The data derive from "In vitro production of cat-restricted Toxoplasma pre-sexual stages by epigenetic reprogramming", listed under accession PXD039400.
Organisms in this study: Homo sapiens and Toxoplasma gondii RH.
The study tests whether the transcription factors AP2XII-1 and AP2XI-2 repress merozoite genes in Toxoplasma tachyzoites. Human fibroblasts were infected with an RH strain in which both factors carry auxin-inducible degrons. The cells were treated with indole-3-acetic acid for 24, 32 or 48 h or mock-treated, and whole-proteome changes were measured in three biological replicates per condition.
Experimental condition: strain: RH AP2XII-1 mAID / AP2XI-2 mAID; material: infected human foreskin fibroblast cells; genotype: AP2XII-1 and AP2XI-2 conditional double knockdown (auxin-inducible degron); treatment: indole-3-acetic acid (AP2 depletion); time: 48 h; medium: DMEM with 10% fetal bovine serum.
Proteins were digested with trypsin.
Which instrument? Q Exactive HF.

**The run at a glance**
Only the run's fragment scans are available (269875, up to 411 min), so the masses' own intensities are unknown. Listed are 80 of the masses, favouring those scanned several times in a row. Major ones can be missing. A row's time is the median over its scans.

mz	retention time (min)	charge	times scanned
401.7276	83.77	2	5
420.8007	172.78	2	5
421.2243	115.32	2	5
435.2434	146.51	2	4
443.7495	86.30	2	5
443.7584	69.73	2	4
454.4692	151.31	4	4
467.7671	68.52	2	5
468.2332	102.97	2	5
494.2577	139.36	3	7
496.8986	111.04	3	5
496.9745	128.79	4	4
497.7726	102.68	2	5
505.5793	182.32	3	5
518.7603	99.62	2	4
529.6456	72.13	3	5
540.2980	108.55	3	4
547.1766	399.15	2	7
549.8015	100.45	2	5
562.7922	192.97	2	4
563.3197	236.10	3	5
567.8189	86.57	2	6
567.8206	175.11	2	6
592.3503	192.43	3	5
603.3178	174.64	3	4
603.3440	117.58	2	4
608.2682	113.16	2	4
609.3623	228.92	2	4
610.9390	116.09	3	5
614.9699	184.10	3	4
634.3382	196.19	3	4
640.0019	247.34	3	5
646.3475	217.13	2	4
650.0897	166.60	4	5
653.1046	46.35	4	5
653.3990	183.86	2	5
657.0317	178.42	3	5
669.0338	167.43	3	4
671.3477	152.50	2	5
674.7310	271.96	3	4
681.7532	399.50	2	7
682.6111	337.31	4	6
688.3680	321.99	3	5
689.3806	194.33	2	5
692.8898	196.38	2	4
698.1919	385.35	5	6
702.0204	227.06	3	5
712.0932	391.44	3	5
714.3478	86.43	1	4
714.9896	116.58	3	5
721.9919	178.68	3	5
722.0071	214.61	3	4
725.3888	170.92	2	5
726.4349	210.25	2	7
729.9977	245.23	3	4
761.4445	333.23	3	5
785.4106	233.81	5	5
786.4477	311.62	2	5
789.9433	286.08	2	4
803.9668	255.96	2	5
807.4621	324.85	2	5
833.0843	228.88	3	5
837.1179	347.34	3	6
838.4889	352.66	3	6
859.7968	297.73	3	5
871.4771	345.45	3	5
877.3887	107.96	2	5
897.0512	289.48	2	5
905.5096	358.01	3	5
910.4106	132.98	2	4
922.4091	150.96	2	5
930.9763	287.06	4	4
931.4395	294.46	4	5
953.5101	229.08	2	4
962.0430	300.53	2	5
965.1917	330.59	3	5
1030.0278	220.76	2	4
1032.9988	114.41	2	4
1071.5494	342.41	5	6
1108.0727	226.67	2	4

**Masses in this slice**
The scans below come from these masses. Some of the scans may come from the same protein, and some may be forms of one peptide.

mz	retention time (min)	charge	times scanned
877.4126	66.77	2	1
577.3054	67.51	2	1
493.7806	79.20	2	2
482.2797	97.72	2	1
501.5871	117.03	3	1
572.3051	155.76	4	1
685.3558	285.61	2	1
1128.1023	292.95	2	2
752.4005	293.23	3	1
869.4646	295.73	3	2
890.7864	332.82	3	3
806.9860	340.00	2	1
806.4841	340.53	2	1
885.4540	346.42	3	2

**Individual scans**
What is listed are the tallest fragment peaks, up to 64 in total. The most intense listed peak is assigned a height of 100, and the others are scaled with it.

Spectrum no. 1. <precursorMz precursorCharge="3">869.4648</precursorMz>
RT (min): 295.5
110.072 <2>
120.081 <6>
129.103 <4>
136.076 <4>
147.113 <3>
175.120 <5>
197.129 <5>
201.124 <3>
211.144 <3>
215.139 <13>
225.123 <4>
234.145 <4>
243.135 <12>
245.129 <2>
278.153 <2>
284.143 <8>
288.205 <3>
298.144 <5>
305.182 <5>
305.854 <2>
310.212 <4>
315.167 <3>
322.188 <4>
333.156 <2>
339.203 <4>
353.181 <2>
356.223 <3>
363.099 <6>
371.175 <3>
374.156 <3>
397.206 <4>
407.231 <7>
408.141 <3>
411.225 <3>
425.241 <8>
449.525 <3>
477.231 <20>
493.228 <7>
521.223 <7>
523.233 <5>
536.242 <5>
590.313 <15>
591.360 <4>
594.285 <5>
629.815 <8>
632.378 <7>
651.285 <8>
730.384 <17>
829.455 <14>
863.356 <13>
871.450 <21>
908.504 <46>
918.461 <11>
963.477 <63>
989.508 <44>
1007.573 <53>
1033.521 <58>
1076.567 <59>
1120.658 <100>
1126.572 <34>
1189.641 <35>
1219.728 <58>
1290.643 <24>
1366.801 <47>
What it could be:
1. ELISVSPVYFRPAEVESLLGDASK | probable, 90%
From: GDP-mannose 4,6-dehydratase (BN1205_092580, A0A0F7UXP2, Toxoplasma gondii)
Interpreted peaks: 120.081 imm F, 129.103 y1-H2O, 136.076 imm Y, 147.113 y1, 215.139 a2, 225.123 b2-H2O, 234.145 y2, 243.135 b2, 305.182 y3, 356.223 b3, 425.241 b4-H2O, 477.231 y5, 590.313 y6, 989.508 y18++

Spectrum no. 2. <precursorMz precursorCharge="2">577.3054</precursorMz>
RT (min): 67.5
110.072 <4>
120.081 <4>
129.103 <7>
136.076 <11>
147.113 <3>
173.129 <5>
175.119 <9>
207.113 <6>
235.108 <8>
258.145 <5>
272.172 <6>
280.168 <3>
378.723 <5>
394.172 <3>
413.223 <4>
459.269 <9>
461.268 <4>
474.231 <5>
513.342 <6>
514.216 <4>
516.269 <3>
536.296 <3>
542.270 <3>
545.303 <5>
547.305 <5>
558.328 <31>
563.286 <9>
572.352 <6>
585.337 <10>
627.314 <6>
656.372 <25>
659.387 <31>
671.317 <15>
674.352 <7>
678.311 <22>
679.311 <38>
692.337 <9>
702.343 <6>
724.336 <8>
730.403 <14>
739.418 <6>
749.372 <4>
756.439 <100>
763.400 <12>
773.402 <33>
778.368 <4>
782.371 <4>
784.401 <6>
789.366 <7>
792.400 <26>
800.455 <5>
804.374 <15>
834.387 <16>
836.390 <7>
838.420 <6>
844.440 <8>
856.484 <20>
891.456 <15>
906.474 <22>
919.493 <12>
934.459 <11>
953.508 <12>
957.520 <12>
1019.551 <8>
What it could be:
1. AYYPSIVANR | confident, 99%
From: Multidrug resistance-associated protein 1 (ABCC1, P33527, Homo sapiens)
Interpreted peaks: 136.076 imm Y, 175.119 y1, 207.113 a2, 235.108 b2, 378.723 y7++, 459.269 y4, 572.352 y5, 659.387 y6, 739.418 y7-NH3, 756.439 y7

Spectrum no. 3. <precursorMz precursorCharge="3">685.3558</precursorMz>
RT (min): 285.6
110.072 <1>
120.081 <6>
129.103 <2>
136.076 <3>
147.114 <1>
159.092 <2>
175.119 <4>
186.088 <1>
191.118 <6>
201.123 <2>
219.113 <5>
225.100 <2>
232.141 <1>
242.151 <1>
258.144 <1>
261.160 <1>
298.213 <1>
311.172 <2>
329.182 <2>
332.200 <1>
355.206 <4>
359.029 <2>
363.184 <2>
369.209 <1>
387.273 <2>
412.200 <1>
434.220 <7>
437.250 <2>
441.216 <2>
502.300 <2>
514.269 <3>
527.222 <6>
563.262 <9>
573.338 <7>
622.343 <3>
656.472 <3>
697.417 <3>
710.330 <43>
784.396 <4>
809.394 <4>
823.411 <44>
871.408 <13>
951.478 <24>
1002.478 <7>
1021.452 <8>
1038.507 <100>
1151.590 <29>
What it could be: no reliable match
Part of the spectrum fits: AFLSQIFEAMGR/2 at m/z 685.36, with 175.119 y1, 219.113 b2, 232.141 y2, 363.184 y3, 434.220 y4, 563.262 y5, 710.330 y6, 823.411 y7, 951.478 y8, 1038.507 y9, 1151.590 y10

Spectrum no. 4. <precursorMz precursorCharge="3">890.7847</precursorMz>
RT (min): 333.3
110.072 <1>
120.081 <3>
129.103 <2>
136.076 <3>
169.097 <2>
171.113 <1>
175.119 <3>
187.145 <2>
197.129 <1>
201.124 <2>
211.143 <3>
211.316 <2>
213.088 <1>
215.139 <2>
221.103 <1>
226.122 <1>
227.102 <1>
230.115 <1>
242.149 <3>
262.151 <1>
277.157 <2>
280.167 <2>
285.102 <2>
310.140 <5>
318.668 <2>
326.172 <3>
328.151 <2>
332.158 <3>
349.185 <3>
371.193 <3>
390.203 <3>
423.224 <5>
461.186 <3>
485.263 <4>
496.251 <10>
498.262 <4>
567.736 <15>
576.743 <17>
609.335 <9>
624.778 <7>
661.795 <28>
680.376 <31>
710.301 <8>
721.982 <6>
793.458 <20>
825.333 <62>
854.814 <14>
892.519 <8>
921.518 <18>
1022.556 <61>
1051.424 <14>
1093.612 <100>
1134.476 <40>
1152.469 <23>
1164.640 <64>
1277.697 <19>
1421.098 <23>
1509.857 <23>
What it could be:
1. M(ox)HPWAADPETIGALAATQLAIFSSR | confident, 99%
From: ARM repeats containing protein (BN1205_073260, B9PKH1, Toxoplasma gondii)
Interpreted peaks: 110.072 imm H, 120.081 imm F, 171.113 int IG, 175.119 y1, 187.145 int TI-CO, 197.129 int TI-H2O, 213.088 int DP, 215.139 int TI, 221.103 b2-CH4SO, 227.102 int PE, 230.115 int TQ, 242.149 int QL, 262.151 y2, 285.102 b2, 310.140 int PET-H2O, 328.151 int PET, 332.158 y3-NH3, 349.185 y3, 496.251 y4, 567.736 b10-H2O++, 576.743 b10++, 609.335 y5, 661.795 b12++, 680.376 y6, 710.301 b6, 793.458 y7, 825.333 b7, 921.518 y8, 1022.556 y9, 1051.424 b9, 1093.612 y10, 1134.476 b10-H2O, 1152.469 b10, 1164.640 y11

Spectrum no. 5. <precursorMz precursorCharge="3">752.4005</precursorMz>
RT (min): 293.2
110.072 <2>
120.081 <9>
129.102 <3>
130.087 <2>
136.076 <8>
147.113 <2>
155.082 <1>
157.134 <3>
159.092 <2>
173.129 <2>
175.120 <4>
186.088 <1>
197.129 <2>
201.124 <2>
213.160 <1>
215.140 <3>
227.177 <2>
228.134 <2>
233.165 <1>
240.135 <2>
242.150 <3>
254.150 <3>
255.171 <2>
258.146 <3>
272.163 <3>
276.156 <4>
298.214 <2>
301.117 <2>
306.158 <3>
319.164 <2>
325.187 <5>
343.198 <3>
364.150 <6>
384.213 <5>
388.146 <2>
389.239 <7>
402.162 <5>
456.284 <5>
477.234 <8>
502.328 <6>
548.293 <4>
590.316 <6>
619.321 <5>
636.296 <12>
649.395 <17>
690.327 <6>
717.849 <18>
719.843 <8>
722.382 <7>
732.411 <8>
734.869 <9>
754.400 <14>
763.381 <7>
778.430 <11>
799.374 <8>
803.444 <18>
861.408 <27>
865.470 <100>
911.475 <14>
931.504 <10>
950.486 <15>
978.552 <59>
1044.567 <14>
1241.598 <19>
What it could be:
1. ALITGITGQDGSYLSEFLLEK | confident, 99%
From: GDP-mannose 4,6-dehydratase (BN1205_092580, A0A0F7UXP2, Toxoplasma gondii)
Interpreted peaks: 120.081 imm F, 129.102 y1-H2O, 130.087 y1-NH3, 136.076 imm Y, 147.113 y1, 157.134 a2, 173.129 int LS-CO, 186.088 int GQ, 197.129 int IT-H2O, 201.124 int LS, 215.140 int IT, 227.177 int LI, 254.150 int ITG-H2O, 258.146 y2-H2O, 272.163 int ITG, 276.156 y2, 298.214 b3, 301.117 int GQD, 364.150 int SEF, 388.146 int QDGS, 389.239 y3, 402.162 int TGQD, 456.284 b5, 477.234 int LSEF, 502.328 y4, 649.395 y5, 778.430 y6, 865.470 y7, 978.552 y8
Probable co-eluting peptide: INFHLEEETQPKDPAAAAIQALALEMR/4 at m/z 752.39, with 175.120 y1, 228.134 b2, 306.158 y2, 619.321 y5, 732.411 y6, 803.444 y7, 931.504 y8

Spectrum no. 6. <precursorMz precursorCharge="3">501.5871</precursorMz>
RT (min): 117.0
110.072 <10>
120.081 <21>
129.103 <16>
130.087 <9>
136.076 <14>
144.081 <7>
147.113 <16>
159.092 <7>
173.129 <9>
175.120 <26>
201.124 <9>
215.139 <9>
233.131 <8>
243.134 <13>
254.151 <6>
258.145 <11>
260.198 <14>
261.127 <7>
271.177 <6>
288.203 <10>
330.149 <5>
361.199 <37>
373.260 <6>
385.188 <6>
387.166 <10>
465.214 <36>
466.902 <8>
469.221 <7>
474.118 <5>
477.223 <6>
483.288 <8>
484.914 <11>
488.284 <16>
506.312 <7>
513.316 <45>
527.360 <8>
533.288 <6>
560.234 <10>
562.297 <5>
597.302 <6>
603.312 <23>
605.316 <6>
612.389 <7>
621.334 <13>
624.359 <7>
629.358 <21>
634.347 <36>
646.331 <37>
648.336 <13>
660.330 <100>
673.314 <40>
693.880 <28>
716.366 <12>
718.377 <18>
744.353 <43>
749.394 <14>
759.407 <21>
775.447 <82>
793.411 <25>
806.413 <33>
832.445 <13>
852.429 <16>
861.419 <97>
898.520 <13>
What it could be:
1. HMLSFGAVGDDVVR | confident, 99%
From: ARM repeats containing protein (BN1205_073260, B9PKH1, Toxoplasma gondii)
Interpreted peaks: 110.072 imm H, 120.081 imm F, 175.120 y1, 373.260 y3, 469.221 b4, 488.284 y4, 603.312 y5, 660.330 y6, 673.314 b6, 744.353 b7, 759.407 y7

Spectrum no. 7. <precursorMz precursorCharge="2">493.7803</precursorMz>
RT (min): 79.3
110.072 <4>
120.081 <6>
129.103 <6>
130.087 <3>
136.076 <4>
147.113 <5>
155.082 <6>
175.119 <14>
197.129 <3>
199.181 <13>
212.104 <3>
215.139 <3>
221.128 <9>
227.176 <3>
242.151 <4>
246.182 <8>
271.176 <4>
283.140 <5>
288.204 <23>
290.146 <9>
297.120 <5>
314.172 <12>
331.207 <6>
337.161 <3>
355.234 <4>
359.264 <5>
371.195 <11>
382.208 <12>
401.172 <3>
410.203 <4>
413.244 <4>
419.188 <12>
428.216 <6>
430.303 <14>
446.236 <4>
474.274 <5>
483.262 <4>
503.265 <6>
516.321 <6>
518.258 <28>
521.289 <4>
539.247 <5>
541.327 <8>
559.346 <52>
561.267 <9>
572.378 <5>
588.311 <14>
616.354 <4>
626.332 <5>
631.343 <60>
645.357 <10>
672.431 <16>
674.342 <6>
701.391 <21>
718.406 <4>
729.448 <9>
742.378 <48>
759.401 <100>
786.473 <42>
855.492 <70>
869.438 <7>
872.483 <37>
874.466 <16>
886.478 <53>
What it could be:
1. EAGGIEALVK | confident, 99%
From: ARM repeats containing protein (BN1205_073260, B9PKH1, Toxoplasma gondii)
Interpreted peaks: 129.103 y1-H2O, 130.087 y1-NH3, 147.113 y1, 246.182 y2, 297.120 b4-H2O, 314.172 int IEA, 359.264 y3, 371.195 int GIEA, 410.203 b5-H2O, 428.216 b5, 430.303 y4, 539.247 b6-H2O, 559.346 y5, 672.431 y6, 729.448 y7, 786.473 y8
Probable co-eluting peptide: LLQLVEDR/2 at m/z 493.29, with 175.119 y1, 227.176 b2, 290.146 y2, 355.234 b3, 419.188 y3, 518.258 y4, 631.343 y5, 759.401 y6, 872.483 y7

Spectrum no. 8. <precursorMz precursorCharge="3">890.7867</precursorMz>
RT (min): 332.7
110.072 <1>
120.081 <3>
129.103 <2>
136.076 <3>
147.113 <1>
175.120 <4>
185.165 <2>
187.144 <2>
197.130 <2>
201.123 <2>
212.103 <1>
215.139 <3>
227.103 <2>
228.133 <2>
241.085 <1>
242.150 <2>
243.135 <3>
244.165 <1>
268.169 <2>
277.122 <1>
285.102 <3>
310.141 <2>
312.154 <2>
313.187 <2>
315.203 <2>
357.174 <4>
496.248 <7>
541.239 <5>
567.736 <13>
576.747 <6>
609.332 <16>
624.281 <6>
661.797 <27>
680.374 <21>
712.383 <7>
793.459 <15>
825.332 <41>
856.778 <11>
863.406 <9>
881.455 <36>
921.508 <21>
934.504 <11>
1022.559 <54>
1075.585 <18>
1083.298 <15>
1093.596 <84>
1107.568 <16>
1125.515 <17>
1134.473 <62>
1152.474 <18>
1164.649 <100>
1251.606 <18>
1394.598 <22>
Same precursor as scan 4. Shared peaks include that scan's y4, y5, y6, y7, y8, y9, y10 and y11.
What it could be:
1. M(ox)HPWAADPETIGALAATQLAIFSSR | confident, 99%
From: ARM repeats containing protein (BN1205_073260, B9PKH1, Toxoplasma gondii)
Interpreted peaks: 110.072 imm H, 120.081 imm F, 175.120 y1, 187.144 int TI-CO, 197.130 int TI-H2O, 215.139 int TI, 227.103 int PE, 242.150 int QL, 285.102 b2, 313.187 int QLA, 496.248 y4, 541.239 int PWAAD, 567.736 b10-H2O++, 576.747 b10++, 609.332 y5, 624.281 b11-H2O++, 661.797 b12++, 680.374 y6, 793.459 y7, 825.332 b7, 921.508 y8, 1022.559 y9, 1075.585 y10-H2O, 1093.596 y10, 1134.473 b10-H2O, 1152.474 b10, 1164.649 y11

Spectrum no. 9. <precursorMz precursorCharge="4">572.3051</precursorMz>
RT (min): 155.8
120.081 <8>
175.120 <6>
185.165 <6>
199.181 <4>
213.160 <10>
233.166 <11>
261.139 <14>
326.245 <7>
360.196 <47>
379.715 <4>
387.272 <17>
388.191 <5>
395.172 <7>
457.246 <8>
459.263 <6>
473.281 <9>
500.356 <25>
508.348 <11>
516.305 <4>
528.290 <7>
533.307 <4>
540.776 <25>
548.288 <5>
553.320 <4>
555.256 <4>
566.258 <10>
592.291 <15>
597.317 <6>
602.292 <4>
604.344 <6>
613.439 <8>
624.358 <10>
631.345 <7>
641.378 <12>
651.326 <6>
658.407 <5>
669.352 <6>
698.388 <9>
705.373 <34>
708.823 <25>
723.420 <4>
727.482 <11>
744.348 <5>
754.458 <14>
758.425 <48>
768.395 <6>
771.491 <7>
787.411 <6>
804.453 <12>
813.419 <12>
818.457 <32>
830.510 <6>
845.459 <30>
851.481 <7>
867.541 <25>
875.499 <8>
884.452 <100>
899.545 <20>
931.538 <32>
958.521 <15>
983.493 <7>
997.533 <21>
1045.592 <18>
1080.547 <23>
What it could be:
1. KLQDC(cam)KDQDVADAANLLLVR as its M+1 isotope | probable, 90%
From: ARM repeats containing protein (BN1205_073260, B9PKH1, Toxoplasma gondii)
Interpreted peaks: 175.120 y1, 387.272 y3, 500.356 y4, 566.258 b9++, 613.439 y5, 708.823 b12++, 727.482 y6, 744.348 b13++

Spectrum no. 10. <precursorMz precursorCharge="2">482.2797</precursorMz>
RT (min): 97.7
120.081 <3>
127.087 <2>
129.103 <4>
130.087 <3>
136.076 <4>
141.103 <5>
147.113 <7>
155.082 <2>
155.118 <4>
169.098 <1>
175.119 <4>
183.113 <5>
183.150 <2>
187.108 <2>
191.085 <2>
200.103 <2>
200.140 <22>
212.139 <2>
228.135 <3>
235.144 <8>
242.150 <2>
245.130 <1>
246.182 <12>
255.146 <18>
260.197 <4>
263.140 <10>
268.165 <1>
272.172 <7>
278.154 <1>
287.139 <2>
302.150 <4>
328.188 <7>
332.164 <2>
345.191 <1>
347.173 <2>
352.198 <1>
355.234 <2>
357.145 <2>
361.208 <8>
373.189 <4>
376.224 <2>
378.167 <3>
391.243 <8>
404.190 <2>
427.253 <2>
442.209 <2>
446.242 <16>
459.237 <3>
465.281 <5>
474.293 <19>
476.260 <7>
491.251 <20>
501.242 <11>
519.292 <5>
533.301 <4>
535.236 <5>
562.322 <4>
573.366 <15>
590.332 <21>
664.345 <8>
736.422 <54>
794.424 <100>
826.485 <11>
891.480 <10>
What it could be:
1. NIYVLDVK | confident, 99%
From: ARM repeats containing protein (BN1205_073260, B9PKH1, Toxoplasma gondii)
Interpreted peaks: 129.103 y1-H2O, 130.087 y1-NH3, 136.076 imm Y, 147.113 y1, 200.140 a2, 228.135 b2, 246.182 y2, 328.188 int VLD, 361.208 y3, 373.189 b3-H2O, 376.224 int IYV, 427.253 int VLDV, 474.293 y4, 491.251 int YVLD, 573.366 y5, 736.422 y6

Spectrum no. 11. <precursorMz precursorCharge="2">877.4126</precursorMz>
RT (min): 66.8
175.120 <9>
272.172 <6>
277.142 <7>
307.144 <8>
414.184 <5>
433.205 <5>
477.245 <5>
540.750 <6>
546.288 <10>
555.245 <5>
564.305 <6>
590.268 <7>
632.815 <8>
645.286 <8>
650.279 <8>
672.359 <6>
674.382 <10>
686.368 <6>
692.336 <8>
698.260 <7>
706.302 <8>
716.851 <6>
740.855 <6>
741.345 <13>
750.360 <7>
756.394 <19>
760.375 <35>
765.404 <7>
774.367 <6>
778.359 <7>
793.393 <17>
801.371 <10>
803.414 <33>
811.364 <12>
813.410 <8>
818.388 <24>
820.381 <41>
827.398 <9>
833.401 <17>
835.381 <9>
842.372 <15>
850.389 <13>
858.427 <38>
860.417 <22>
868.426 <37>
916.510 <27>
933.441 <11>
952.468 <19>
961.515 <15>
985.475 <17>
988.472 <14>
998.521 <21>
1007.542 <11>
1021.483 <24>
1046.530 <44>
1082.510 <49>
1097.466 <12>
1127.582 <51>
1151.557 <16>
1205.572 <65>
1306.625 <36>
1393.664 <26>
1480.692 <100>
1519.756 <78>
What it could be:
1. LC(cam)SSTC(cam)EIEKLEER | confident, 99%
From: ARM repeats containing protein (BN1205_073260, B9PKH1, Toxoplasma gondii)
Interpreted peaks: 175.120 y1, 433.205 y3, 546.288 y4, 674.382 y5, 740.855 y12++, 803.414 y6, 916.510 y7, 1205.572 y9, 1306.625 y10, 1393.664 y11, 1480.692 y12

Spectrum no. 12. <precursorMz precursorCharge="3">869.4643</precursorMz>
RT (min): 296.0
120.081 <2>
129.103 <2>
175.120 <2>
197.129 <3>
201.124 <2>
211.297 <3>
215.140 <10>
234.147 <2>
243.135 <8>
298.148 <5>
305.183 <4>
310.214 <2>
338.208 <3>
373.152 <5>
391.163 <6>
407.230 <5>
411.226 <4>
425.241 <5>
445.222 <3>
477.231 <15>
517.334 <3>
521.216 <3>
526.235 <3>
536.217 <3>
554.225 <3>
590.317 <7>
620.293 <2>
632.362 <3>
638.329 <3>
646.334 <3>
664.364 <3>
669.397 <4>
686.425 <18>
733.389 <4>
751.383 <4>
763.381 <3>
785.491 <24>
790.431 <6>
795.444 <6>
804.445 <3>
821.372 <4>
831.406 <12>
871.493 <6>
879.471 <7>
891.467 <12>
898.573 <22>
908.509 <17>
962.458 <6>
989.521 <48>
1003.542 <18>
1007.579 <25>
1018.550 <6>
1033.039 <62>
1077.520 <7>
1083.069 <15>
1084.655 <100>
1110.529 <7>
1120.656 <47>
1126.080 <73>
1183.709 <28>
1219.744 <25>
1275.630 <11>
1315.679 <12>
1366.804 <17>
Same precursor as scan 1. Recurring here: scan 1's b2, y2, y3, y5, y6 and y18++.
What it could be:
1. ELISVSPVYFRPAEVESLLGDASK | confident, 99%
From: GDP-mannose 4,6-dehydratase (BN1205_092580, A0A0F7UXP2, Toxoplasma gondii)
Interpreted peaks: 120.081 imm F, 129.103 y1-H2O, 215.140 a2, 234.147 y2, 243.135 b2, 305.183 y3, 338.208 b3-H2O, 425.241 b4-H2O, 477.231 y5, 590.317 y6, 790.431 y8, 891.467 y16++, 989.521 y18++, 1018.550 y10, 1033.039 y19++, 1126.080 y21++, 1315.679 y13

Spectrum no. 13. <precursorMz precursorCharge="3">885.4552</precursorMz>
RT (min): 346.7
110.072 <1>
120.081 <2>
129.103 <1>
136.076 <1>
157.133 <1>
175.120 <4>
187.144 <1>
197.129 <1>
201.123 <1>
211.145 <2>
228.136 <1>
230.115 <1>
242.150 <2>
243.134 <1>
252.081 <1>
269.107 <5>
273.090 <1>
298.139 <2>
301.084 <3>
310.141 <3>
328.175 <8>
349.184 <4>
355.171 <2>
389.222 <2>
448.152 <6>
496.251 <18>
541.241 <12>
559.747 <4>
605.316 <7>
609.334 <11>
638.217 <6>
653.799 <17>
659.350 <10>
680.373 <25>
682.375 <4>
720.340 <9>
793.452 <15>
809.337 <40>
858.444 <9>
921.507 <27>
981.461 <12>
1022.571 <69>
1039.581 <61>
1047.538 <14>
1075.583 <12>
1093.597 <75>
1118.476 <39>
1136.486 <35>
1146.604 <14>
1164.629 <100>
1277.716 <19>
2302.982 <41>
Against scan 4, the neutral mass is about 15.99 Da lighter. Shared peaks include that scan's y4, y5, y6, y7, y8, y9, y10 and y11. Shifted by that mass, divided by the ion's charge: scan 4's b2 to 269.107, b7 to 809.337, b10 to 1136.486, b12++ to 653.799.
What it could be:
1. MHPWAADPETIGALAATQLAIFSSR | confident, 99%
From: ARM repeats containing protein (BN1205_073260, B9PKH1, Toxoplasma gondii)
Interpreted peaks: 110.072 imm H, 120.081 imm F, 175.120 y1, 230.115 int TQ, 242.150 int QL, 269.107 b2, 349.184 y3, 496.251 y4, 541.241 int PWAAD, 559.747 b10-H2O++, 609.334 y5, 653.799 b12++, 680.373 y6, 793.452 y7, 809.337 b7, 921.507 y8, 1022.571 y9, 1075.583 y10-H2O, 1093.597 y10, 1118.476 b10-H2O, 1136.486 b10, 1146.604 y11-H2O, 1164.629 y11, 1277.716 y12

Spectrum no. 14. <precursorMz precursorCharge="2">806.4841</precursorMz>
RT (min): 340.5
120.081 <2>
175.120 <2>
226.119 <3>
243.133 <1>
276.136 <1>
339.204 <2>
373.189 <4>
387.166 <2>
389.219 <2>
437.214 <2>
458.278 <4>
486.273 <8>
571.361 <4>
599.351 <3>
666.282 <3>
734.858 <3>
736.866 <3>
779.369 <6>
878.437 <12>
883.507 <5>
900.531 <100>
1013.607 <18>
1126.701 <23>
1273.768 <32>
What it could be:
1. IPQFLLPPLFTAVR | probable, 90%
From: Oligomerisation domain protein (BN1205_090780, B9PNA1, Toxoplasma gondii)
Interpreted peaks: 120.081 imm F, 175.120 y1, 226.119 int PQ, 276.136 int QF, 339.204 b3, 373.189 int PQF, 389.219 int QFL, 458.278 a4, 486.273 b4, 571.361 a5, 599.351 b5, 883.507 y8-NH3, 900.531 y8, 1013.607 y9, 1126.701 y10, 1273.768 y11

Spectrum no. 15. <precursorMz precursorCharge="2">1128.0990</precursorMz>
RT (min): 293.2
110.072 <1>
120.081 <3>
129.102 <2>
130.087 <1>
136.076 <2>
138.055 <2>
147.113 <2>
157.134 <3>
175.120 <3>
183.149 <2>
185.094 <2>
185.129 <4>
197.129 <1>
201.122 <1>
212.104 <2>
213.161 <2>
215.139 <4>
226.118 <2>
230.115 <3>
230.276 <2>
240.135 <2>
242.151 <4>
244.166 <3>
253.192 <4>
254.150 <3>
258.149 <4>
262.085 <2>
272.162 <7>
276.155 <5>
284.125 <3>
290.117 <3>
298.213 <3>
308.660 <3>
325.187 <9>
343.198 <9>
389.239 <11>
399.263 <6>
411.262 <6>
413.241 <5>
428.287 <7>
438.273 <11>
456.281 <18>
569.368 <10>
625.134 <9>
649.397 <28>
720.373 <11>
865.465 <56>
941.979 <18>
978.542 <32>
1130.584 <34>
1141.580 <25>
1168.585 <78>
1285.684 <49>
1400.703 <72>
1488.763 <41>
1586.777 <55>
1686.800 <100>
Same neutral mass as scan 5, at another charge and at about the same time. The peaks in common include that scan's b3, b5, y1, y2, y3, y5, y7 and y8.
What it could be:
1. ALITGITGQDGSYLSEFLLEK | confident, 99%
From: GDP-mannose 4,6-dehydratase (BN1205_092580, A0A0F7UXP2, Toxoplasma gondii)
Interpreted peaks: 120.081 imm F, 129.102 y1-H2O, 130.087 y1-NH3, 136.076 imm Y, 147.113 y1, 157.134 a2, 185.129 b2, 197.129 int IT-H2O, 201.122 int LS, 215.139 int IT, 254.150 int ITG-H2O, 258.149 y2-H2O, 272.162 int ITG, 276.155 y2, 298.213 b3, 389.239 y3, 399.263 b4, 428.287 a5, 438.273 b5-H2O, 456.281 b5, 569.368 b6, 649.397 y5, 865.465 y7, 978.542 y8, 1285.684 y11, 1400.703 y12, 1686.800 y15

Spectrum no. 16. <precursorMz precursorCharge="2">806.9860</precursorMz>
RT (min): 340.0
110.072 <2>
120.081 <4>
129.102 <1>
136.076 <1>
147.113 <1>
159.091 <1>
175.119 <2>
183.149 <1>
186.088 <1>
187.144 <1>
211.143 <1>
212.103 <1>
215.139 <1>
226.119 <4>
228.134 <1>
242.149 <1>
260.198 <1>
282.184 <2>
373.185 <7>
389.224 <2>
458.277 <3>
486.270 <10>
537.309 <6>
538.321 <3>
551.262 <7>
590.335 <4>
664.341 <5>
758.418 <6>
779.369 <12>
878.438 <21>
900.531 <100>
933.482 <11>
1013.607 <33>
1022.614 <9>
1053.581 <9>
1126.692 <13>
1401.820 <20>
What it could be:
1. IPQFLLPPLFTAVR as its M+1 isotope | probable, 85%
2. other | unlikely, 15%
From: Oligomerisation domain protein (BN1205_090780, B9PNA1, Toxoplasma gondii)
Interpreted peaks: 120.081 imm F, 175.119 y1, 183.149 a2, 211.143 b2, 226.119 int PQ, 373.185 int PQF, 458.277 a4, 486.270 b4, 900.531 y8, 1013.607 y9, 1126.692 y10, 1401.820 y12

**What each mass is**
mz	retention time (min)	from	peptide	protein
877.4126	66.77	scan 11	LC(cam)SSTC(cam)EIEKLEER	ARM repeats containing protein (B9PKH1)
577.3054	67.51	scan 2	AYYPSIVANR	ABCC1
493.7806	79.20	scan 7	EAGGIEALVK	ARM repeats containing protein (B9PKH1)
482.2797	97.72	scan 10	NIYVLDVK	ARM repeats containing protein (B9PKH1)
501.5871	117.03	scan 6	HMLSFGAVGDDVVR	ARM repeats containing protein (B9PKH1)
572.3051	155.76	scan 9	KLQDC(cam)KDQDVADAANLLLVR as its M+1 isotope	ARM repeats containing protein (B9PKH1)
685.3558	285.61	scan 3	not assigned	-
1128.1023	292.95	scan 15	ALITGITGQDGSYLSEFLLEK	GDP-mannose 4,6-dehydratase (A0A0F7UXP2)
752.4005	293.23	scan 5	ALITGITGQDGSYLSEFLLEK	GDP-mannose 4,6-dehydratase (A0A0F7UXP2)
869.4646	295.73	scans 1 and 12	ELISVSPVYFRPAEVESLLGDASK	GDP-mannose 4,6-dehydratase (A0A0F7UXP2)
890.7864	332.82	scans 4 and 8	M(ox)HPWAADPETIGALAATQLAIFSSR	ARM repeats containing protein (B9PKH1)
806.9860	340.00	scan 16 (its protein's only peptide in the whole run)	IPQFLLPPLFTAVR as its M+1 isotope	Oligomerisation domain protein (B9PNA1) (rests on one peptide)
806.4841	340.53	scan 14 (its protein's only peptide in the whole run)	IPQFLLPPLFTAVR	Oligomerisation domain protein (B9PNA1) (rests on one peptide)
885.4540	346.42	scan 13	MHPWAADPETIGALAATQLAIFSSR	ARM repeats containing protein (B9PKH1)

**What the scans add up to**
- Scans 1, 5, 12 and 15: 2 peptides of GDP-mannose 4,6-dehydratase (BN1205_092580, A0A0F7UXP2, Toxoplasma gondii). These scans cover residues 10-30 and 291-314 of its 368 residues.
- Scans 4, 6, 7, 8, 9, 10, 11 and 13: 6 peptides of ARM repeats containing protein (BN1205_073260, B9PKH1, Toxoplasma gondii). These scans cover residues 30-43, 59-97, 109-118, 179-186 and 252-271 of its 274 residues.